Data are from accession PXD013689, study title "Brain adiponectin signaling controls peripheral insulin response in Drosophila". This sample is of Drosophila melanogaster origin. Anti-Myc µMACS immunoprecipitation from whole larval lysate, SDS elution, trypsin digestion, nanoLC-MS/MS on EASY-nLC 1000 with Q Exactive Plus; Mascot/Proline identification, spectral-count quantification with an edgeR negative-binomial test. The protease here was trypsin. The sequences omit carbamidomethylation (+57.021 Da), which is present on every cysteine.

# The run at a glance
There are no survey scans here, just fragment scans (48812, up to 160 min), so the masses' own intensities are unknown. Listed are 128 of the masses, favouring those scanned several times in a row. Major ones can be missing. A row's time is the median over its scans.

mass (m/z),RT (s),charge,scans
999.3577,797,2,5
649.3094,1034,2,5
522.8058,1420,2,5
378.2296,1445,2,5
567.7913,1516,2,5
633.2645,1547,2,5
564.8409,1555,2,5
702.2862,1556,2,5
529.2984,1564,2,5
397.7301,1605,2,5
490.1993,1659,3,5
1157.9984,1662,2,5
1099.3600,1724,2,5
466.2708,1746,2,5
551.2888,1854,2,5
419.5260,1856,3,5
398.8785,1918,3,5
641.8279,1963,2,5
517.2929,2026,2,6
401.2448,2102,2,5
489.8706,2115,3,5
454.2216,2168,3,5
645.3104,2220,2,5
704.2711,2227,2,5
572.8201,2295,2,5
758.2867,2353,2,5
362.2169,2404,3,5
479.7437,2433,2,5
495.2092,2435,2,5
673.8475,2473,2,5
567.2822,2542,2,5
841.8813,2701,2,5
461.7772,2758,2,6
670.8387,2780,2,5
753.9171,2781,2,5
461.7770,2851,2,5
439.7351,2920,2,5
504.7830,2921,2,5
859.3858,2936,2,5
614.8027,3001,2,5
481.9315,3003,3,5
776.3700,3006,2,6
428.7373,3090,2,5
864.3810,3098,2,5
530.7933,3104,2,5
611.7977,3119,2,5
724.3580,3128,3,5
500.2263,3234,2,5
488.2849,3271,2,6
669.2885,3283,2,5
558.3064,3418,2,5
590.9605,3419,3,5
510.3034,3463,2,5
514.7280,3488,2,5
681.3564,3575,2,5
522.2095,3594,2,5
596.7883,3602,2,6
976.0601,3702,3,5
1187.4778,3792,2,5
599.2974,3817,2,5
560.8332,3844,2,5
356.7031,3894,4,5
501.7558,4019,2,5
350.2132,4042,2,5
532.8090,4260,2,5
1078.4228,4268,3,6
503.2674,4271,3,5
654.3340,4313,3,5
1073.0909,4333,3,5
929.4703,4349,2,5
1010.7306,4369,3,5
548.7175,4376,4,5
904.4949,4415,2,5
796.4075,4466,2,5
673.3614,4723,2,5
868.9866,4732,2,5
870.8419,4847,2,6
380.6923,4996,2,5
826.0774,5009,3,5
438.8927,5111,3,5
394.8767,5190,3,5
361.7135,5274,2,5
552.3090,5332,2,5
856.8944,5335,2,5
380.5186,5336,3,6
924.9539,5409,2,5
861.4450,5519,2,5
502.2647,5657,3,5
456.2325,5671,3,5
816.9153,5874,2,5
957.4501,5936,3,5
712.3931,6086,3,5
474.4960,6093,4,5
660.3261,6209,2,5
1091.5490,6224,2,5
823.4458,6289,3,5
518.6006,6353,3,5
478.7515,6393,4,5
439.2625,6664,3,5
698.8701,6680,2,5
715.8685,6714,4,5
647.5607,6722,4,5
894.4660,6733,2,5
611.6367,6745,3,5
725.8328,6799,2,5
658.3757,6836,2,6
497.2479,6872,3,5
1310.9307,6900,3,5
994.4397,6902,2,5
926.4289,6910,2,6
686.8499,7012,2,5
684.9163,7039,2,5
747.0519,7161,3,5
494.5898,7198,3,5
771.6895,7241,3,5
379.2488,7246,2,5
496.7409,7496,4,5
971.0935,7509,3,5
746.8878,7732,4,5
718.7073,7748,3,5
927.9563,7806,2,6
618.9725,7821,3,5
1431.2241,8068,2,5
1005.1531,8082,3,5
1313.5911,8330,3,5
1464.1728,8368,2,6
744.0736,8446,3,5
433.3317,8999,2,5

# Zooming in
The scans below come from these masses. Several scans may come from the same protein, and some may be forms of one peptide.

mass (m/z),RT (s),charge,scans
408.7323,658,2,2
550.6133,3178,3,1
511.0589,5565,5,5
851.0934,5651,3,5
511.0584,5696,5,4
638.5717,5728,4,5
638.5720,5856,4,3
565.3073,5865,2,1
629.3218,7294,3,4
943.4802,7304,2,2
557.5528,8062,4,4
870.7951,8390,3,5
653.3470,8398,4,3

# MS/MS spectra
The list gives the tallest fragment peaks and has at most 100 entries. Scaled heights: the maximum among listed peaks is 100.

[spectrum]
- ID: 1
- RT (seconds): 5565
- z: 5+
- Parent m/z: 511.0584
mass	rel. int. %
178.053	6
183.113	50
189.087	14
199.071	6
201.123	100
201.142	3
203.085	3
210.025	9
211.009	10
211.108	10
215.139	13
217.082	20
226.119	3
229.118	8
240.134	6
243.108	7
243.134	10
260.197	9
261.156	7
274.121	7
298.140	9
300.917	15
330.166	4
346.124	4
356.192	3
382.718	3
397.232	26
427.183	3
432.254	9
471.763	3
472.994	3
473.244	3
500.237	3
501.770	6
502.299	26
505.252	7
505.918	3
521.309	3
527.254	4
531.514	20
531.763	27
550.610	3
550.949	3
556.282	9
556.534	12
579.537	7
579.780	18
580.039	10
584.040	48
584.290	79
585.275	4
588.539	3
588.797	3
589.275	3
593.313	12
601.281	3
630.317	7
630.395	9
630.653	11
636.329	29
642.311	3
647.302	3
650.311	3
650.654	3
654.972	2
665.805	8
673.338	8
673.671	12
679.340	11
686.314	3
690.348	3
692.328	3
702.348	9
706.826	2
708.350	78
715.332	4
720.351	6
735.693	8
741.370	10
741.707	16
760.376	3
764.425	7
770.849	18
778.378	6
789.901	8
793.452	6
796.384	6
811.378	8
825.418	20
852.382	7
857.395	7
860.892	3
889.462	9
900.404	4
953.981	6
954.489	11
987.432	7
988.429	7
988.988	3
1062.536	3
Peaks accounted for: 260.20 = y2 +IK, 502.30 = y4 +NQ, 630.40 = y5 +K, 793.45 = y6 +Y, 397.23 = y6++, 789.90 = y12++, 825.42 = y13++ +A, 550.61 = y13+++, 889.46 = y14++ +K, 593.31 = y14+++, 953.98 = y15++ +E, 636.33 = y15+++, 679.34 = y16+++ +E, 708.35 = y17+++ +S, 741.37 = y18+++ +V, 201.12 = b2 +SL, 330.17 = b3 +E, 183.11 = b2-H2O, 346.12 = int. SEE, 356.19 = int. NQI, 550.95 = y13+++ isotope, 741.71 = y18+++ isotope, 954.49 = y15++ isotope
First choice: SLEVSEEKANQREEEYKNQIK
Match probability: 99%
Source protein: Tropomyosin-1, isoforms 9A/A/B (Tm1, P06754)

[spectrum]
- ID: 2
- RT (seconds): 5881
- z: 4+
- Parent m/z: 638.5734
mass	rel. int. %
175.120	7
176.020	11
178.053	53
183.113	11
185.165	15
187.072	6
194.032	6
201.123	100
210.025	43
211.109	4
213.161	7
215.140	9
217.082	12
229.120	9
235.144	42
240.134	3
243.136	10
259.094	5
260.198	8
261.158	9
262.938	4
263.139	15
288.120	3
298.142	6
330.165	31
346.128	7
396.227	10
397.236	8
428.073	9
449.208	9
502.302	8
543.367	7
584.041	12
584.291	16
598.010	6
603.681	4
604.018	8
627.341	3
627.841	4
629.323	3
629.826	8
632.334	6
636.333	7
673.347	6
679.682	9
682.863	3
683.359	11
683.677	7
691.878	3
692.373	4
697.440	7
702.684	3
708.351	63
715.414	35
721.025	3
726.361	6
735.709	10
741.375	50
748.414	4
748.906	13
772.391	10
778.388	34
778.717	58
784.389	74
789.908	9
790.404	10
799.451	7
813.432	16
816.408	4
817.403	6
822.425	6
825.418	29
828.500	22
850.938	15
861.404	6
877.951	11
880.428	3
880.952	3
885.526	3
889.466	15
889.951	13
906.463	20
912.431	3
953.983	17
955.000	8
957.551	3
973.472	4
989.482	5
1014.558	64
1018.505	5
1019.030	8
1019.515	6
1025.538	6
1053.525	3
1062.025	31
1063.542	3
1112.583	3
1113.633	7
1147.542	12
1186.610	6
The same neutral mass as scan 1, in a different charge state, but 5 min later. The peaks in common include scan 1's y6++, y12++, y13++, y14++, y15++, y15+++, y17+++ and y18+++.
Peaks accounted for: 260.20 = y2 +IK, 502.30 = y4 +NQ, 397.24 = y6++ +YK, 789.91 = y12++, 825.42 = y13++ +A, 889.47 = y14++ +K, 953.98 = y15++ +E, 636.33 = y15+++, 1018.51 = y16++ +E, 1062.03 = y17++ +S, 708.35 = y17+++, 741.38 = y18+++ +V, 784.39 = y19+++ +E, 201.12 = b2 +SL, 330.17 = b3 +E, 973.47 = b9, 243.14 = y4-NH3++, 816.41 = y13-H2O++, 880.95 = y14-NH3++, 1053.53 = y17-NH3++, 183.11 = b2-H2O, 346.13 = int. SEE, 790.40 = y12++ isotope
First choice: SLEVSEEKANQREEEYKNQIK
Match probability: 99%
Source protein: Tropomyosin-1, isoforms 9A/A/B (Tm1, P06754)

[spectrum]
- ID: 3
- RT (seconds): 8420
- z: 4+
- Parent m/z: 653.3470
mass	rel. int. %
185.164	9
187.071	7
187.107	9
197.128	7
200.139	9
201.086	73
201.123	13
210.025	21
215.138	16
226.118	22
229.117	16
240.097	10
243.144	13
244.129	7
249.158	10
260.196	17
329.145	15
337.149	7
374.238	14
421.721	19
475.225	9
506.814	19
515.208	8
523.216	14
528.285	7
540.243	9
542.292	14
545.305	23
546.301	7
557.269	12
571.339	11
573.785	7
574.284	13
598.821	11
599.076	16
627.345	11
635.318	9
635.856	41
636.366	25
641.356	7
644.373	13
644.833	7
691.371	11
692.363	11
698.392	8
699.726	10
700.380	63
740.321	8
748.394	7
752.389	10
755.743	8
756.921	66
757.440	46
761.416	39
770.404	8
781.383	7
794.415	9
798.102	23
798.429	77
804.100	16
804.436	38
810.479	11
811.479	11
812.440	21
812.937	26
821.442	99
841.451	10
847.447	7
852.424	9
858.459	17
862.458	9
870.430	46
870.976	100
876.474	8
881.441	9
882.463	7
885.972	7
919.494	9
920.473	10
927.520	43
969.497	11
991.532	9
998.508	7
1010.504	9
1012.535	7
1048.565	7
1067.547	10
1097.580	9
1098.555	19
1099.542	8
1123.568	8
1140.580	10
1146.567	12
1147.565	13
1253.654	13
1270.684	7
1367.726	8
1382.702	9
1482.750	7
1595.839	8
Peaks accounted for: 260.20 = y2 +LK, 374.24 = y3 +N, 545.31 = y5 +GN, 644.37 = y6 +V, 506.81 = y9++ +LRV, 571.34 = y10++ +E, 635.86 = y11++ +E, 700.38 = y12++ +E, 756.92 = y13++ +L, 821.44 = y14++ +E, 870.98 = y15++ +V, 927.52 = y16++ +I, 761.42 = y20+++, 804.10 = y21+++ +Q, 201.09 = b2 +AE, 329.15 = b3 +Q, 515.21 = b5 +GE, 870.43 = b8 +NKI, 969.50 = b9 +V, 627.35 = y6-NH3, 691.37 = y12-H2O++, 812.44 = y14-H2O++, 812.94 = y14-NH3++, 862.46 = y15-NH3++, 740.32 = b7-NH3, 852.42 = b8-H2O, 187.07 = int. GE, 201.12 = int. VE-CO, 229.12 = int. VE, 243.14 = int. NK, 804.44 = y21+++ isotope
First choice: AEQGENKIVELEEELRVVGNNLK
Match probability: 99%
Source protein: Tropomyosin-1, isoforms 9A/A/B (Tm1, P06754)

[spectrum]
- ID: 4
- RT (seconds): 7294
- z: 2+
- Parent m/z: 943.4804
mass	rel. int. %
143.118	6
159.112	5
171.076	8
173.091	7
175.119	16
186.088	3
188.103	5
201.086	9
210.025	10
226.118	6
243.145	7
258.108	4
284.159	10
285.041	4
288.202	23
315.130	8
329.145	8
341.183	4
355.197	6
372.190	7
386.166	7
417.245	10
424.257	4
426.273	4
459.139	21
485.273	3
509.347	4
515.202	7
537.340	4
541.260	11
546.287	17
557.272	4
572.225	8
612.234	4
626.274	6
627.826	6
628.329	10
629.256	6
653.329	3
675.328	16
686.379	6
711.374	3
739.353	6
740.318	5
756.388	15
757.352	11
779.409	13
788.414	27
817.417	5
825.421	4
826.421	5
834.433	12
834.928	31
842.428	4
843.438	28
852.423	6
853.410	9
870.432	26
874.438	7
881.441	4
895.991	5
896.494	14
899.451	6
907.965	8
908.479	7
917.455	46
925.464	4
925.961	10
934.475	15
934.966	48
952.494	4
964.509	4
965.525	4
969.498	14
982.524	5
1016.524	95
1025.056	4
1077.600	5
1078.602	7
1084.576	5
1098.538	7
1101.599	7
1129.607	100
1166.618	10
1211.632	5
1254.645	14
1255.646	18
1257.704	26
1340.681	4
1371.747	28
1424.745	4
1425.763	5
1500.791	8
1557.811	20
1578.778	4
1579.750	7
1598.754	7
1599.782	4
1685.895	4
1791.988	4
Against scan 3, this peptide measures about 724.41 Da lighter. The peaks in common include scan 3's b2, b3, b8 and b9.
Peaks accounted for: 175.12 = y1 +R, 288.20 = y2 +L, 417.25 = y3 +E, 546.29 = y4 +E, 675.33 = y5 +E, 788.41 = y6 +L, 917.46 = y7 +E, 1016.52 = y8 +V, 1129.61 = y9 +I, 1257.70 = y10 +K, 1371.75 = y11 +N, 686.38 = y11++, 1500.79 = y12 +E, 1557.81 = y13 +G, 779.41 = y13++, 843.44 = y14++ +Q, 907.97 = y15++ +E, 201.09 = b2 +AE, 329.15 = b3 +Q, 386.17 = b4 +G, 629.26 = b6 +EN, 757.35 = b7 +K, 870.43 = b8 +I, 969.50 = b9 +V, 1098.54 = b10 +E, 1211.63 = b11 +L, 1598.75 = b14 +EEE, 899.45 = y7-H2O, 834.43 = y14-H2O++, 834.93 = y14-NH3++, 740.32 = b7-NH3, 852.42 = b8-H2O, 853.41 = b8-NH3, 541.26 = b10-NH3++, 173.09 = a2, 934.48 = prec-H2O++, 934.97 = prec-NH3++, 186.09 = int. QG, 243.15 = int. NK, 258.11 = int. EQ, 315.13 = int. EQG, 372.19 = int. ENK, 485.27 = int. ENKI
First choice: AEQGENKIVELEEELR
Match probability: 99%
Source protein: Tropomyosin-1, isoforms 9A/A/B (Tm1, P06754)

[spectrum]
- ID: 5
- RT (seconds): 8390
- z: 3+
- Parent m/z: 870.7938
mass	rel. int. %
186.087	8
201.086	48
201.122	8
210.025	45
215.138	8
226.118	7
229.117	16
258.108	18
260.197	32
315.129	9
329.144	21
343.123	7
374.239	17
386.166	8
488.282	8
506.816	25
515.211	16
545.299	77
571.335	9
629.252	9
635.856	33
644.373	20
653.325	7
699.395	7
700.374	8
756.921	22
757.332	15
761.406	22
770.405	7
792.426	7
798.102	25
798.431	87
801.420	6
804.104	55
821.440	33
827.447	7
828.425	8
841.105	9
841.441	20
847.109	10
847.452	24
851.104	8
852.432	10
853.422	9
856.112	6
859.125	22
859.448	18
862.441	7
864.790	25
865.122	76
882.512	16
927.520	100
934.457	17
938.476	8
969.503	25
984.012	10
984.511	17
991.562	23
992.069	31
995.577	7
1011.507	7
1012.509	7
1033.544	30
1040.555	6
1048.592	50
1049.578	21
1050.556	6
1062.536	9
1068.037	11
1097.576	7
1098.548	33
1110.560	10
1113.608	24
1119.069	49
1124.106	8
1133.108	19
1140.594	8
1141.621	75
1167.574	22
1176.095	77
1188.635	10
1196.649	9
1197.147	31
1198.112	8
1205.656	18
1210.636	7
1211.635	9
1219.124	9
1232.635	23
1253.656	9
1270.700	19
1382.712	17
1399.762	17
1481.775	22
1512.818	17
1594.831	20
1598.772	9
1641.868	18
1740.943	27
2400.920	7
The same neutral mass as scan 3, at another charge. The peaks in common include that scan's y9++, y10++, y11++, y12++, y13++, y14++, y16++ and y21+++.
Peaks accounted for: 260.20 = y2 +LK, 374.24 = y3 +N, 488.28 = y4 +N, 545.30 = y5 +G, 644.37 = y6 +V, 506.82 = y9++ +LRV, 571.34 = y10++ +E, 1270.70 = y11 +E, 635.86 = y11++, 1399.76 = y12 +E, 700.37 = y12++, 1512.82 = y13 +L, 756.92 = y13++, 1641.87 = y14 +E, 821.44 = y14++, 1740.94 = y15 +V, 927.52 = y16++ +I, 991.56 = y17++ +K, 1048.59 = y18++ +N, 1141.62 = y20++ +GE, 1205.66 = y21++ +Q, 804.10 = y21+++, 201.09 = b2 +AE, 329.14 = b3 +Q, 386.17 = b4 +G, 515.21 = b5 +E, 629.25 = b6 +N, 969.50 = b9 +KIV, 1098.55 = b10 +E, 1211.64 = b11 +L, 1598.77 = b14 +EEE, 934.46 = b16++ +LR, 984.01 = b17++ +V, 1033.54 = b18++ +V, 1119.07 = b20++ +GN, 1176.10 = b21++ +N, 1232.64 = b22++ +L, 882.51 = y8-NH3, 1382.71 = y12-NH3, 1133.11 = y20-NH3++, 1196.65 = y21-H2O++, 1197.15 = y21-NH3++, 852.43 = b8-H2O, 1110.56 = b20-NH3++, 1167.57 = b21-NH3++, 864.79 = prec-H2O+++, 865.12 = prec-NH3+++, 186.09 = int. QG, 201.12 = int. VE-CO, 229.12 = int. VE, 258.11 = int. EQ, 315.13 = int. EQG, 984.51 = b17++ isotope, 992.07 = y17++ isotope
First choice: AEQGENKIVELEEELRVVGNNLK
Match probability: 99%
Source protein: Tropomyosin-1, isoforms 9A/A/B (Tm1, P06754)

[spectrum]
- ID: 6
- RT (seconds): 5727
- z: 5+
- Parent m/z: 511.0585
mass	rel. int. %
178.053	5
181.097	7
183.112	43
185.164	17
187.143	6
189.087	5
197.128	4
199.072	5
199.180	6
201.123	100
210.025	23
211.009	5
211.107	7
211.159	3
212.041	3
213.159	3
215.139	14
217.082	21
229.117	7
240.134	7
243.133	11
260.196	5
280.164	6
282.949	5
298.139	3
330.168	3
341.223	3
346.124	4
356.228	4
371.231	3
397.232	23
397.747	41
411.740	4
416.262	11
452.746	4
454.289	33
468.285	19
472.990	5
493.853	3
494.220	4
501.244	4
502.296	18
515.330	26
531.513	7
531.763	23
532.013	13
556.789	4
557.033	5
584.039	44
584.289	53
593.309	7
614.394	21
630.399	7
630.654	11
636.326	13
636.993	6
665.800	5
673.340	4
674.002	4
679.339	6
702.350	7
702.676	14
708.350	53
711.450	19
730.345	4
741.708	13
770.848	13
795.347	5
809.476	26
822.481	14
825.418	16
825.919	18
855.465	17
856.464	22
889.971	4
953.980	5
The same precursor as scan 1, but 3 min later. Recurring here: that scan's y5, y6++, y13++, y14+++, y15++, y15+++, y16+++ and y17+++.
Peaks accounted for: 260.20 = y2 +IK, 502.30 = y4 +NQ, 630.40 = y5 +K, 397.23 = y6++ +Y, 825.42 = y13++, 593.31 = y14+++ +K, 953.98 = y15++ +E, 636.33 = y15+++, 679.34 = y16+++ +E, 708.35 = y17+++ +S, 201.12 = b2 +SL, 330.17 = b3 +E, 371.23 = y3-NH3, 452.75 = y7-H2O++, 183.11 = b2-H2O, 346.12 = int. SEE, 825.92 = y13++ isotope
First choice: SLEVSEEKANQREEEYKNQIK
Match probability: 99%
Source protein: Tropomyosin-1, isoforms 9A/A/B (Tm1, P06754)

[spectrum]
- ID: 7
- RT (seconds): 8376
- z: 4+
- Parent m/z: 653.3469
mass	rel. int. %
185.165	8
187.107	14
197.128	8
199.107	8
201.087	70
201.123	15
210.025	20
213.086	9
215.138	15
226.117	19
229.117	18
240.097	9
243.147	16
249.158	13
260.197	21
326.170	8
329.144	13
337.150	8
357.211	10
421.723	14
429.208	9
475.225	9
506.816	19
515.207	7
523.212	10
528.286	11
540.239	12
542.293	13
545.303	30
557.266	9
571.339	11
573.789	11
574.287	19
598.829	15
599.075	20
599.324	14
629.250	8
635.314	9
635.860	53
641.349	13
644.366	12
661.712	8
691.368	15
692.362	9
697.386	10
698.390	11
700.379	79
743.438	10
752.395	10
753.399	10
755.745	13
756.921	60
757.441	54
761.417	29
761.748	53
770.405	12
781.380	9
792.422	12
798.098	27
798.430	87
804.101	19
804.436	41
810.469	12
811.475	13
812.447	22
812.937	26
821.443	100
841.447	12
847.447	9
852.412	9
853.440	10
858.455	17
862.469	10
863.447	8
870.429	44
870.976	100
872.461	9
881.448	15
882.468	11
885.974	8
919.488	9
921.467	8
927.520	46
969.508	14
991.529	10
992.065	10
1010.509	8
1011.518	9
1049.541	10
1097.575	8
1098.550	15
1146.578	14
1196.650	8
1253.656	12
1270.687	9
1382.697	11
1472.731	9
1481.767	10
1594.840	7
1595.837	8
The same precursor as scan 3. Shared peaks include that scan's y11++, y12++, y13++, y14++, y15++, y16++, y20+++ and y21+++.
Peaks accounted for: 260.20 = y2 +LK, 545.30 = y5 +GNN, 644.37 = y6 +V, 743.44 = y7 +V, 506.82 = y9++ +LR, 571.34 = y10++ +E, 635.86 = y11++ +E, 700.38 = y12++ +E, 756.92 = y13++ +L, 821.44 = y14++ +E, 870.98 = y15++ +V, 927.52 = y16++ +I, 761.42 = y20+++, 804.10 = y21+++ +Q, 201.09 = b2 +AE, 329.14 = b3 +Q, 515.21 = b5 +GE, 629.25 = b6 +N, 870.43 = b8 +KI, 969.51 = b9 +V, 1098.55 = b10 +E, 357.21 = y3-NH3, 691.37 = y12-H2O++, 812.45 = y14-H2O++, 812.94 = y14-NH3++, 862.47 = y15-NH3++, 1196.65 = y21-H2O++, 852.41 = b8-H2O, 201.12 = int. VE-CO, 229.12 = int. VE, 243.15 = int. NK, 429.21 = int. GENK, 761.75 = y20+++ isotope, 804.44 = y21+++ isotope
First choice: AEQGENKIVELEEELRVVGNNLK
Match probability: 99%
Source protein: Tropomyosin-1, isoforms 9A/A/B (Tm1, P06754)

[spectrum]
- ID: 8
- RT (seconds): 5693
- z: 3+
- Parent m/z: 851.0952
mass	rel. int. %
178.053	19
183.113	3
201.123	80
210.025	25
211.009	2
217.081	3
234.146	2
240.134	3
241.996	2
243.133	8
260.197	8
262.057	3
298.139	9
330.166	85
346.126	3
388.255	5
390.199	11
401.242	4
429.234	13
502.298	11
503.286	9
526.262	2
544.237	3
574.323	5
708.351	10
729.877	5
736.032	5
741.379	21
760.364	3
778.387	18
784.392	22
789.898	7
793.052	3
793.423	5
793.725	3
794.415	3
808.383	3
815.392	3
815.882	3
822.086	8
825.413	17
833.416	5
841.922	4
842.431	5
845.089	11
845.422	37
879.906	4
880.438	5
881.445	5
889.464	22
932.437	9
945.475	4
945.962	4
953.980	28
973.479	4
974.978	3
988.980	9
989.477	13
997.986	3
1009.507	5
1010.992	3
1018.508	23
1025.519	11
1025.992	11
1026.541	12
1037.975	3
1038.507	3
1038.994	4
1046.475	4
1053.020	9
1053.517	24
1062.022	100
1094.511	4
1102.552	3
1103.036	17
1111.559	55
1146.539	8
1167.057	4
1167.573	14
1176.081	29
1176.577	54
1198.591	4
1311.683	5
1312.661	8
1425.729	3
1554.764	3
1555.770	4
Same neutral mass as scan 2, in a different charge state, but 3 min earlier. Shared peaks include scan 2's y4, y12++, y13++, y14++, y15++, y16++, y17++ and y19+++.
Peaks accounted for: 260.20 = y2 +IK, 388.26 = y3 +Q, 502.30 = y4 +N, 789.90 = y12++, 825.41 = y13++ +A, 889.46 = y14++ +K, 953.98 = y15++ +E, 1018.51 = y16++ +E, 1062.02 = y17++ +S, 1111.56 = y18++ +V, 1176.08 = y19++ +E, 784.39 = y19+++, 822.09 = y20+++ +L, 201.12 = b2 +SL, 330.17 = b3 +E, 429.23 = b4 +V, 973.48 = b9, 815.39 = b14++, 879.91 = b15++ +E, 1146.54 = b19++, 945.48 = y15-NH3++, 1009.51 = y16-H2O++, 1053.02 = y17-H2O++, 1053.52 = y17-NH3++, 1102.55 = y18-H2O++, 1103.04 = y18-NH3++, 1167.57 = y19-NH3++, 183.11 = b2-H2O, 401.24 = a4, 845.09 = prec-H2O+++, 845.42 = prec-NH3+++, 217.08 = int. SE, 243.13 = int. LE, 346.13 = int. SEE, 544.24 = int. REEE, 1176.58 = y19++ isotope
First choice: SLEVSEEKANQREEEYKNQIK
Match probability: 99%
Source protein: Tropomyosin-1, isoforms 9A/A/B (Tm1, P06754)

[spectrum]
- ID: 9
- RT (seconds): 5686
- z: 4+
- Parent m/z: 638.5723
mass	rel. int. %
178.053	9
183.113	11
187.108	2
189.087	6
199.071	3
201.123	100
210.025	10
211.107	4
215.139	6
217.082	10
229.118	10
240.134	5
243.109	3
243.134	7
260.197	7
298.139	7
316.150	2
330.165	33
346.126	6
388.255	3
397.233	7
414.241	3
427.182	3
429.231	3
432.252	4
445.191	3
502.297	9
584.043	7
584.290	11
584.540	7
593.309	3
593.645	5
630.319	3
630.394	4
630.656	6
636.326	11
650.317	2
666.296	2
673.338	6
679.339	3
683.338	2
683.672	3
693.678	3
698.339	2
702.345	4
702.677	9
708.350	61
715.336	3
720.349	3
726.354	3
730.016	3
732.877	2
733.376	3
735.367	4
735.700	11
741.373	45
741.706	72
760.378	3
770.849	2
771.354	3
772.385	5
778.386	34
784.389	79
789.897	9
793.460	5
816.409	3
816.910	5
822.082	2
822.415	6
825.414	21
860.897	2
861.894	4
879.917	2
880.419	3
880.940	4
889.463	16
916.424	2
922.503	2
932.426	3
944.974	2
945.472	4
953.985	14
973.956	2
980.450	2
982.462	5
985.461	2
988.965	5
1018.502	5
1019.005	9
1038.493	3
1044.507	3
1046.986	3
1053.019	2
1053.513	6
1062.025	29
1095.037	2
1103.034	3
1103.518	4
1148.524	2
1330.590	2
The same neutral mass as scan 8, in a different charge state and at about the same time. The peaks in common include that scan's y12++, y13++, y14++, y15++, y16++, y17++, y19+++ and y20+++.
Peaks accounted for: 260.20 = y2 +IK, 388.26 = y3 +Q, 502.30 = y4 +N, 630.39 = y5 +K, 793.46 = y6 +Y, 397.23 = y6++, 922.50 = y7 +E, 732.88 = y11++, 789.90 = y12++ +N, 825.41 = y13++ +A, 889.46 = y14++ +K, 593.31 = y14+++, 953.99 = y15++ +E, 636.33 = y15+++, 1018.50 = y16++ +E, 679.34 = y16+++, 1062.03 = y17++ +S, 708.35 = y17+++, 741.37 = y18+++ +V, 784.39 = y19+++ +E, 822.08 = y20+++ +L, 201.12 = b2 +SL, 330.17 = b3 +E, 429.23 = b4 +V, 879.92 = b15++, 816.41 = y13-H2O++, 816.91 = y13-NH3++, 880.94 = y14-NH3++, 944.97 = y15-H2O++, 945.47 = y15-NH3++, 1053.02 = y17-H2O++, 1053.51 = y17-NH3++, 1103.03 = y18-NH3++, 183.11 = b2-H2O, 187.11 = int. VS, 189.09 = int. SE-CO, 199.07 = int. SE-H2O, 211.11 = int. EV-H2O, 215.14 = int. LE-CO, 217.08 = int. SE, 229.12 = int. EV, 243.11 = int. NQ, 243.13 = int. LE, 298.14 = int. EVS-H2O, 316.15 = int. EVS, 346.13 = int. SEE, 445.19 = int. EVSE, 593.65 = y14+++ isotope, 733.38 = y11++ isotope, 741.71 = y18+++ isotope, 822.42 = y20+++ isotope, 880.42 = b15++ isotope, 1019.01 = y16++ isotope
First choice: SLEVSEEKANQREEEYKNQIK
Match probability: 99%
Source protein: Tropomyosin-1, isoforms 9A/A/B (Tm1, P06754)

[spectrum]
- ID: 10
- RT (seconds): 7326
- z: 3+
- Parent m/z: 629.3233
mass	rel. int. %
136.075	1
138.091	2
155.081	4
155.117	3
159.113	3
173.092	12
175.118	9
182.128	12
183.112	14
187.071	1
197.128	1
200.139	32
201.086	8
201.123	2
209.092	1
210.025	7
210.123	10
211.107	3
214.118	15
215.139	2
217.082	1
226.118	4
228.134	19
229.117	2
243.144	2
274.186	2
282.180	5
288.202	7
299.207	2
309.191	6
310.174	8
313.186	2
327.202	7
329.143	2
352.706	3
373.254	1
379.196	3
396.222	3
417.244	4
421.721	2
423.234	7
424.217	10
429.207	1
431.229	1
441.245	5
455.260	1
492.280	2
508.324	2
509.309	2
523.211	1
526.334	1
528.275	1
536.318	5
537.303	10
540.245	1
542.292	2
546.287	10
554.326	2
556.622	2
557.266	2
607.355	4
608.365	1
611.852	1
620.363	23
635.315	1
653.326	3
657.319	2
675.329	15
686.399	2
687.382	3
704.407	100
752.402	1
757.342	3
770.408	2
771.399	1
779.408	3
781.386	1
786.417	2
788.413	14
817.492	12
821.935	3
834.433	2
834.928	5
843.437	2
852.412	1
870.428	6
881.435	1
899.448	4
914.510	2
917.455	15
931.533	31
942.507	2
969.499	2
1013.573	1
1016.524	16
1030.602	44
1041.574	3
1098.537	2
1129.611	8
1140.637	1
Same neutral mass as scan 4, at another charge. The peaks in common include that scan's y4, y5, y6, y7, y8, y9, y13++ and y14++.
Peaks accounted for: 175.12 = y1 +R, 288.20 = y2 +L, 417.24 = y3 +E, 546.29 = y4 +E, 675.33 = y5 +E, 788.41 = y6 +L, 917.46 = y7 +E, 1016.52 = y8 +V, 1129.61 = y9 +I, 779.41 = y13++, 843.44 = y14++ +Q, 201.09 = b2 +AE, 329.14 = b3 +Q, 757.34 = b7, 870.43 = b8 +I, 969.50 = b9 +V, 1098.54 = b10 +E, 528.28 = y4-H2O, 657.32 = y5-H2O, 770.41 = y6-H2O, 899.45 = y7-H2O, 834.43 = y14-H2O++, 834.93 = y14-NH3++, 852.41 = b8-H2O, 173.09 = a2, 429.21 = int. GENK
First choice: AEQGENKIVELEEELR
Match probability: 99%
Source protein: Tropomyosin-1, isoforms 9A/A/B (Tm1, P06754)

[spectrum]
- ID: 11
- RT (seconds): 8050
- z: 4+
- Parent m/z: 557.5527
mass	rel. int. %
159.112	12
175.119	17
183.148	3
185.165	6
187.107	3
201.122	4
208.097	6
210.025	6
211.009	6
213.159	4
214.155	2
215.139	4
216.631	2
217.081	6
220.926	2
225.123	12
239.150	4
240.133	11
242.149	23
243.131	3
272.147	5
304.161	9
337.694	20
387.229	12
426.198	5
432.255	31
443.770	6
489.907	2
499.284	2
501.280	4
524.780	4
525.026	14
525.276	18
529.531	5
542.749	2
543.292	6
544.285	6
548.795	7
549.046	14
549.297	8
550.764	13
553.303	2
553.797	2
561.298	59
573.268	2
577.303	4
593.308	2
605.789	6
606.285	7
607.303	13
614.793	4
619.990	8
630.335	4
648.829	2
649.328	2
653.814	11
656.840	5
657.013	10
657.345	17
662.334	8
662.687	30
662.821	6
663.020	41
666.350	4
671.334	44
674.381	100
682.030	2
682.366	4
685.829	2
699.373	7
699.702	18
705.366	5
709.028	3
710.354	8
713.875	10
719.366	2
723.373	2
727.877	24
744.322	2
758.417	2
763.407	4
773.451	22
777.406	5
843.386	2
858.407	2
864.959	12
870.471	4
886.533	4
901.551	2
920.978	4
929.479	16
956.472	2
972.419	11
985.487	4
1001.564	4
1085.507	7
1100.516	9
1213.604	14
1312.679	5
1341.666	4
Peaks accounted for: 175.12 = y1 +R, 304.16 = y2 +E, 432.26 = y3 +K, 216.63 = y3++, 561.30 = y4 +E, 674.38 = y5 +L, 337.69 = y5++, 773.45 = y6 +V, 387.23 = y6++, 886.53 = y7 +L, 443.77 = y7++, 1001.56 = y8 +D, 501.28 = y8++, 864.96 = y14++, 929.48 = y15++ +E, 619.99 = y15+++, 662.69 = y16+++ +K, 705.37 = y17+++ +Q, 242.15 = b2 +LQ, 499.28 = b4 +KE, 1341.67 = b11, 671.33 = b11++, 727.88 = b12++ +L, 777.41 = b13++ +V, 543.29 = y4-H2O, 272.15 = y4-H2O++, 225.12 = b2-NH3, 662.33 = b11-H2O++, 662.82 = b11-NH3++, 719.37 = b12-NH3++, 214.16 = a2, 185.17 = int. LV-CO, 213.16 = int. LV, 215.14 = int. LE-CO, 243.13 = int. LE, 663.02 = y16+++ isotope
First choice: LQKEVDRLEDDLVLEKER
Match probability: 99%
Source protein: Tropomyosin-1, isoforms 9A/A/B (Tm1, P06754)

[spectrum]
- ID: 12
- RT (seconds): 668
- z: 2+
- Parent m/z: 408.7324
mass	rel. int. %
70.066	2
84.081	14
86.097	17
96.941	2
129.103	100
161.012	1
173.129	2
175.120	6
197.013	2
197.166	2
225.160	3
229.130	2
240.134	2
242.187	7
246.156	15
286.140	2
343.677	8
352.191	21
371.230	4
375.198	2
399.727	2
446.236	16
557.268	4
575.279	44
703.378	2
Peaks accounted for: 175.12 = y1 +R, 246.16 = y2 +A, 375.20 = y3 +E, 446.24 = y4 +A, 575.28 = y5 +E, 703.38 = y6 +K, 352.19 = y6++, 242.19 = b2 +LK, 371.23 = b3 +E, 229.13 = y2-NH3, 557.27 = y5-H2O, 343.68 = y6-NH3++, 225.16 = b2-NH3, 399.73 = prec-H2O++, 84.08 = immonium K-NH3, 86.10 = immonium L/I
First choice: LKEAEAR
Match probability: 99%
Source protein: Tropomyosin-1, isoforms 9A/A/B (Tm1, P06754)

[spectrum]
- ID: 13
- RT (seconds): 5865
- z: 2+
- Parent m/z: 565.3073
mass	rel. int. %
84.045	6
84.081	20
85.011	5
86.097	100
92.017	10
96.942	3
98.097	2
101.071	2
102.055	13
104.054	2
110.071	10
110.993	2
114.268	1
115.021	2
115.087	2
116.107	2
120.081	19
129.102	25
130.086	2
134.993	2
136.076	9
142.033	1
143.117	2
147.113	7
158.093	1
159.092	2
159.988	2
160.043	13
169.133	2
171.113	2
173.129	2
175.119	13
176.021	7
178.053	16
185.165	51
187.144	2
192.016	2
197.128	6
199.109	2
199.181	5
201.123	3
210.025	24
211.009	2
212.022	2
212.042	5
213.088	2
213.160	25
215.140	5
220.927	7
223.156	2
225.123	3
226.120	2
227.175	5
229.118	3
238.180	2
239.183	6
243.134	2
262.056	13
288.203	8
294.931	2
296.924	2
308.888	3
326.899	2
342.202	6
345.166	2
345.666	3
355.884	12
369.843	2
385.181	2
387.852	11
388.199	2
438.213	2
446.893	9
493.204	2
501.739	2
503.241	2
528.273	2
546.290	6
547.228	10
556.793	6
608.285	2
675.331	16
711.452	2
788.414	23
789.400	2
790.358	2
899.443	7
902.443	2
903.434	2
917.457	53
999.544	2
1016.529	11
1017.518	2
Against scan 4, the neutral mass is about 756.35 Da lighter. Shared peaks include that scan's y1, y2, y4, y5, y6, y7 and y8.
Peaks accounted for: 175.12 = y1 +R, 288.20 = y2 +L, 546.29 = y4 +EE, 675.33 = y5 +E, 788.41 = y6 +L, 917.46 = y7 +E, 1016.53 = y8 +V, 213.16 = b2 +IV, 342.20 = b3 +E, 158.09 = y1-NH3, 528.27 = y4-H2O, 899.44 = y7-H2O, 185.17 = a2, 556.79 = prec-NH3++, 201.12 = int. VE-CO, 215.14 = int. EL-CO, 225.12 = int. EL-H2O, 229.12 = int. VE, 243.13 = int. EL, 84.05 = immonium E-H2O, 86.10 = immonium L/I, 102.06 = immonium E
First choice: IVELEEELR
Match probability: 99%
Source protein: Tropomyosin-1, isoforms 9A/A/B (Tm1, P06754)

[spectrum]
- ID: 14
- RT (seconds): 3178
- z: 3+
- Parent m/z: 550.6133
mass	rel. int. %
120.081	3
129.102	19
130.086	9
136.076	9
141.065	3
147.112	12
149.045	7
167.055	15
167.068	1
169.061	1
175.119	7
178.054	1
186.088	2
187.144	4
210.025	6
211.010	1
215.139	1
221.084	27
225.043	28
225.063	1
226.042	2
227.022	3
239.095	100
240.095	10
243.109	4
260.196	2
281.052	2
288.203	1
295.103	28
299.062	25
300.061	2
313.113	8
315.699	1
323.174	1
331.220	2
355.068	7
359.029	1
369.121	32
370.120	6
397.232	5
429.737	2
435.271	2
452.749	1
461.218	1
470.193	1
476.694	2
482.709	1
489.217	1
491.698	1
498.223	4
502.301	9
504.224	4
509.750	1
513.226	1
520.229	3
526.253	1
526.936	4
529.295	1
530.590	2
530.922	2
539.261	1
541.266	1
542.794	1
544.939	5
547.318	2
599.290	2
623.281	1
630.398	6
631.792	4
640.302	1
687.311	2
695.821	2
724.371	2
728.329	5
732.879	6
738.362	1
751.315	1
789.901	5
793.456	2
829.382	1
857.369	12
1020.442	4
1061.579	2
Against scan 1, this peptide measures about 901.44 Da lighter. The peaks in common include scan 1's y2, y4, y5, y6, y6++ and y12++.
Peaks accounted for: 147.11 = y1 +K, 260.20 = y2 +I, 502.30 = y4 +NQ, 630.40 = y5 +K, 315.70 = y5++, 793.46 = y6 +Y, 397.23 = y6++, 732.88 = y11++, 789.90 = y12++ +N, 526.94 = y12+++, 186.09 = b2 +AN, 599.29 = b5 +QRE, 728.33 = b6 +E, 857.37 = b7 +E, 1020.44 = b8 +Y, 631.79 = b10++ +KN, 695.82 = b11++ +Q, 129.10 = y1-H2O, 130.09 = y1-NH3, 452.75 = y7-H2O++, 724.37 = y11-NH3++, 169.06 = b2-NH3, 623.28 = b10-NH3++, 687.31 = b11-NH3++, 829.38 = a7, 544.94 = prec-NH3+++, 136.08 = immonium Y
First choice: ANQREEEYKNQIK
Match probability: 99%
Source protein: Tropomyosin-1, isoforms 9A/A/B (Tm1, P06754)

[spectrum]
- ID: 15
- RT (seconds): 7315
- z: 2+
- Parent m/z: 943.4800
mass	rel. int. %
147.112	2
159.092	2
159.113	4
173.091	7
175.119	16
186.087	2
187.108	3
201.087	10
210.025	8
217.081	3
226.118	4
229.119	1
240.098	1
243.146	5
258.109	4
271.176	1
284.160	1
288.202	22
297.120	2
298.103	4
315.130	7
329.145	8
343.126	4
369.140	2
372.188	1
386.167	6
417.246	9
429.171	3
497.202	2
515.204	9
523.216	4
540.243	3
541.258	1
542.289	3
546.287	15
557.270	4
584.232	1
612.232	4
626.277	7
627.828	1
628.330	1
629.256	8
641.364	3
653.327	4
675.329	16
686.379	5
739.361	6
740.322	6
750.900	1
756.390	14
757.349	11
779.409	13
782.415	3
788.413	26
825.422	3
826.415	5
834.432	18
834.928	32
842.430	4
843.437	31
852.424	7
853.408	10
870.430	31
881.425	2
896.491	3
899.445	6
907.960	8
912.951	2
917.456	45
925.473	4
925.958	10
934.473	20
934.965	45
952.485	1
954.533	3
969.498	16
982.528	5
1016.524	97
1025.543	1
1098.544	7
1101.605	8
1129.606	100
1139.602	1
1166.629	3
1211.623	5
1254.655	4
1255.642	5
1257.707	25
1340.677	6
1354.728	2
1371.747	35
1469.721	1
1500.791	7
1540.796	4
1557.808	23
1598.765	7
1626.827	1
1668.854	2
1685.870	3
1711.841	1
The same precursor as scan 4 and at about the same time. Recurring here: scan 4's y10, y11, y11++, y12, y13, y13++, y14++ and y15++.
Peaks accounted for: 175.12 = y1 +R, 288.20 = y2 +L, 417.25 = y3 +E, 546.29 = y4 +E, 675.33 = y5 +E, 788.41 = y6 +L, 917.46 = y7 +E, 1016.52 = y8 +V, 1129.61 = y9 +I, 1257.71 = y10 +K, 1371.75 = y11 +N, 686.38 = y11++, 1500.79 = y12 +E, 750.90 = y12++, 1557.81 = y13 +G, 779.41 = y13++, 1685.87 = y14 +Q, 843.44 = y14++, 907.96 = y15++ +E, 201.09 = b2 +AE, 329.15 = b3 +Q, 386.17 = b4 +G, 515.20 = b5 +E, 629.26 = b6 +N, 757.35 = b7 +K, 870.43 = b8 +I, 969.50 = b9 +V, 1098.54 = b10 +E, 1211.62 = b11 +L, 1340.68 = b12 +E, 1469.72 = b13 +E, 1598.77 = b14 +E, 1711.84 = b15 +L, 271.18 = y2-NH3, 899.45 = y7-H2O, 1354.73 = y11-NH3, 1540.80 = y13-NH3, 1668.85 = y14-NH3, 834.43 = y14-H2O++, 834.93 = y14-NH3++, 369.14 = b4-NH3, 497.20 = b5-H2O, 612.23 = b6-NH3, 740.32 = b7-NH3, 852.42 = b8-H2O, 853.41 = b8-NH3, 541.26 = b10-NH3++, 173.09 = a2, 842.43 = a8, 934.47 = prec-H2O++, 934.97 = prec-NH3++, 186.09 = int. QG, 229.12 = int. VE, 240.10 = int. EQ-H2O, 243.15 = int. NK, 258.11 = int. EQ, 297.12 = int. EQG-H2O, 315.13 = int. EQG, 372.19 = int. ENK, 429.17 = int. QGEN
First choice: AEQGENKIVELEEELR
Match probability: 99%
Source protein: Tropomyosin-1, isoforms 9A/A/B (Tm1, P06754)

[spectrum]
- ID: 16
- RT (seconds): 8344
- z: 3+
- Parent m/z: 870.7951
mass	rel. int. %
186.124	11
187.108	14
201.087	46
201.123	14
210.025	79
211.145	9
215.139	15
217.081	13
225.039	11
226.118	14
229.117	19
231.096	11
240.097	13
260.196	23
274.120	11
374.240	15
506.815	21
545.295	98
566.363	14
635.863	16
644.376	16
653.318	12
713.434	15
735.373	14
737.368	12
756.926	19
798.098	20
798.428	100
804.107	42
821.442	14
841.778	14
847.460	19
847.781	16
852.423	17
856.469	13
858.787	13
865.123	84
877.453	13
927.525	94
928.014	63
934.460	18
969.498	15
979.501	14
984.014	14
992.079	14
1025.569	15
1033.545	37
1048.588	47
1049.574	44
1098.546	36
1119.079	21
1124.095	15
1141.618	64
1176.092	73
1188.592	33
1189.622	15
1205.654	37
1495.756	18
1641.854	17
The same precursor as scan 5. Shared peaks include scan 5's y13++, y14, y14++, y16++, y18++, y20++, y21++ and y21+++.
Peaks accounted for: 260.20 = y2 +LK, 374.24 = y3 +N, 545.30 = y5 +GN, 644.38 = y6 +V, 506.82 = y9++ +LRV, 635.86 = y11++ +EE, 756.93 = y13++ +LE, 1641.85 = y14 +E, 821.44 = y14++, 927.53 = y16++ +IV, 1048.59 = y18++ +NK, 1141.62 = y20++ +GE, 1205.65 = y21++ +Q, 804.11 = y21+++, 201.09 = b2 +AE, 969.50 = b9, 1098.55 = b10 +E, 735.37 = b13++ +LEE, 934.46 = b16++ +ELR, 984.01 = b17++ +V, 1033.55 = b18++ +V, 1119.08 = b20++ +GN, 1176.09 = b21++ +N, 852.42 = b8-H2O, 865.12 = prec-NH3+++, 201.12 = int. VE-CO, 229.12 = int. VE
First choice: AEQGENKIVELEEELRVVGNNLK
Match probability: 99%
Source protein: Tropomyosin-1, isoforms 9A/A/B (Tm1, P06754)

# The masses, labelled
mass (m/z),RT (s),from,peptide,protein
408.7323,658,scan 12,LKEAEAR,Tm1
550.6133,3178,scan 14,ANQREEEYKNQIK,Tm1
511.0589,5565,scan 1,SLEVSEEKANQREEEYKNQIK,Tm1
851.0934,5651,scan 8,SLEVSEEKANQREEEYKNQIK,Tm1
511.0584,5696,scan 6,SLEVSEEKANQREEEYKNQIK,Tm1
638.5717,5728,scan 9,SLEVSEEKANQREEEYKNQIK,Tm1
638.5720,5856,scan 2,SLEVSEEKANQREEEYKNQIK,Tm1
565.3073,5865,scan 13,IVELEEELR,Tm1
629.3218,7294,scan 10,AEQGENKIVELEEELR,Tm1
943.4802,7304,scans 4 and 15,AEQGENKIVELEEELR,Tm1
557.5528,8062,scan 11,LQKEVDRLEDDLVLEKER,Tm1
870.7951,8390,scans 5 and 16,AEQGENKIVELEEELRVVGNNLK,Tm1
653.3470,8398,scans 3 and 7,AEQGENKIVELEEELRVVGNNLK,Tm1

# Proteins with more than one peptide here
- Scans 1, 2, 3, 4, 5, 6, 7, 8, 9, 10, 11, 12, 13, 14, 15 and 16: 7 peptides of Tropomyosin-1, isoforms 9A/A/B (Tm1, P06754). These scans cover residues 237-280, 286-292 and 303-320 of its 339 residues.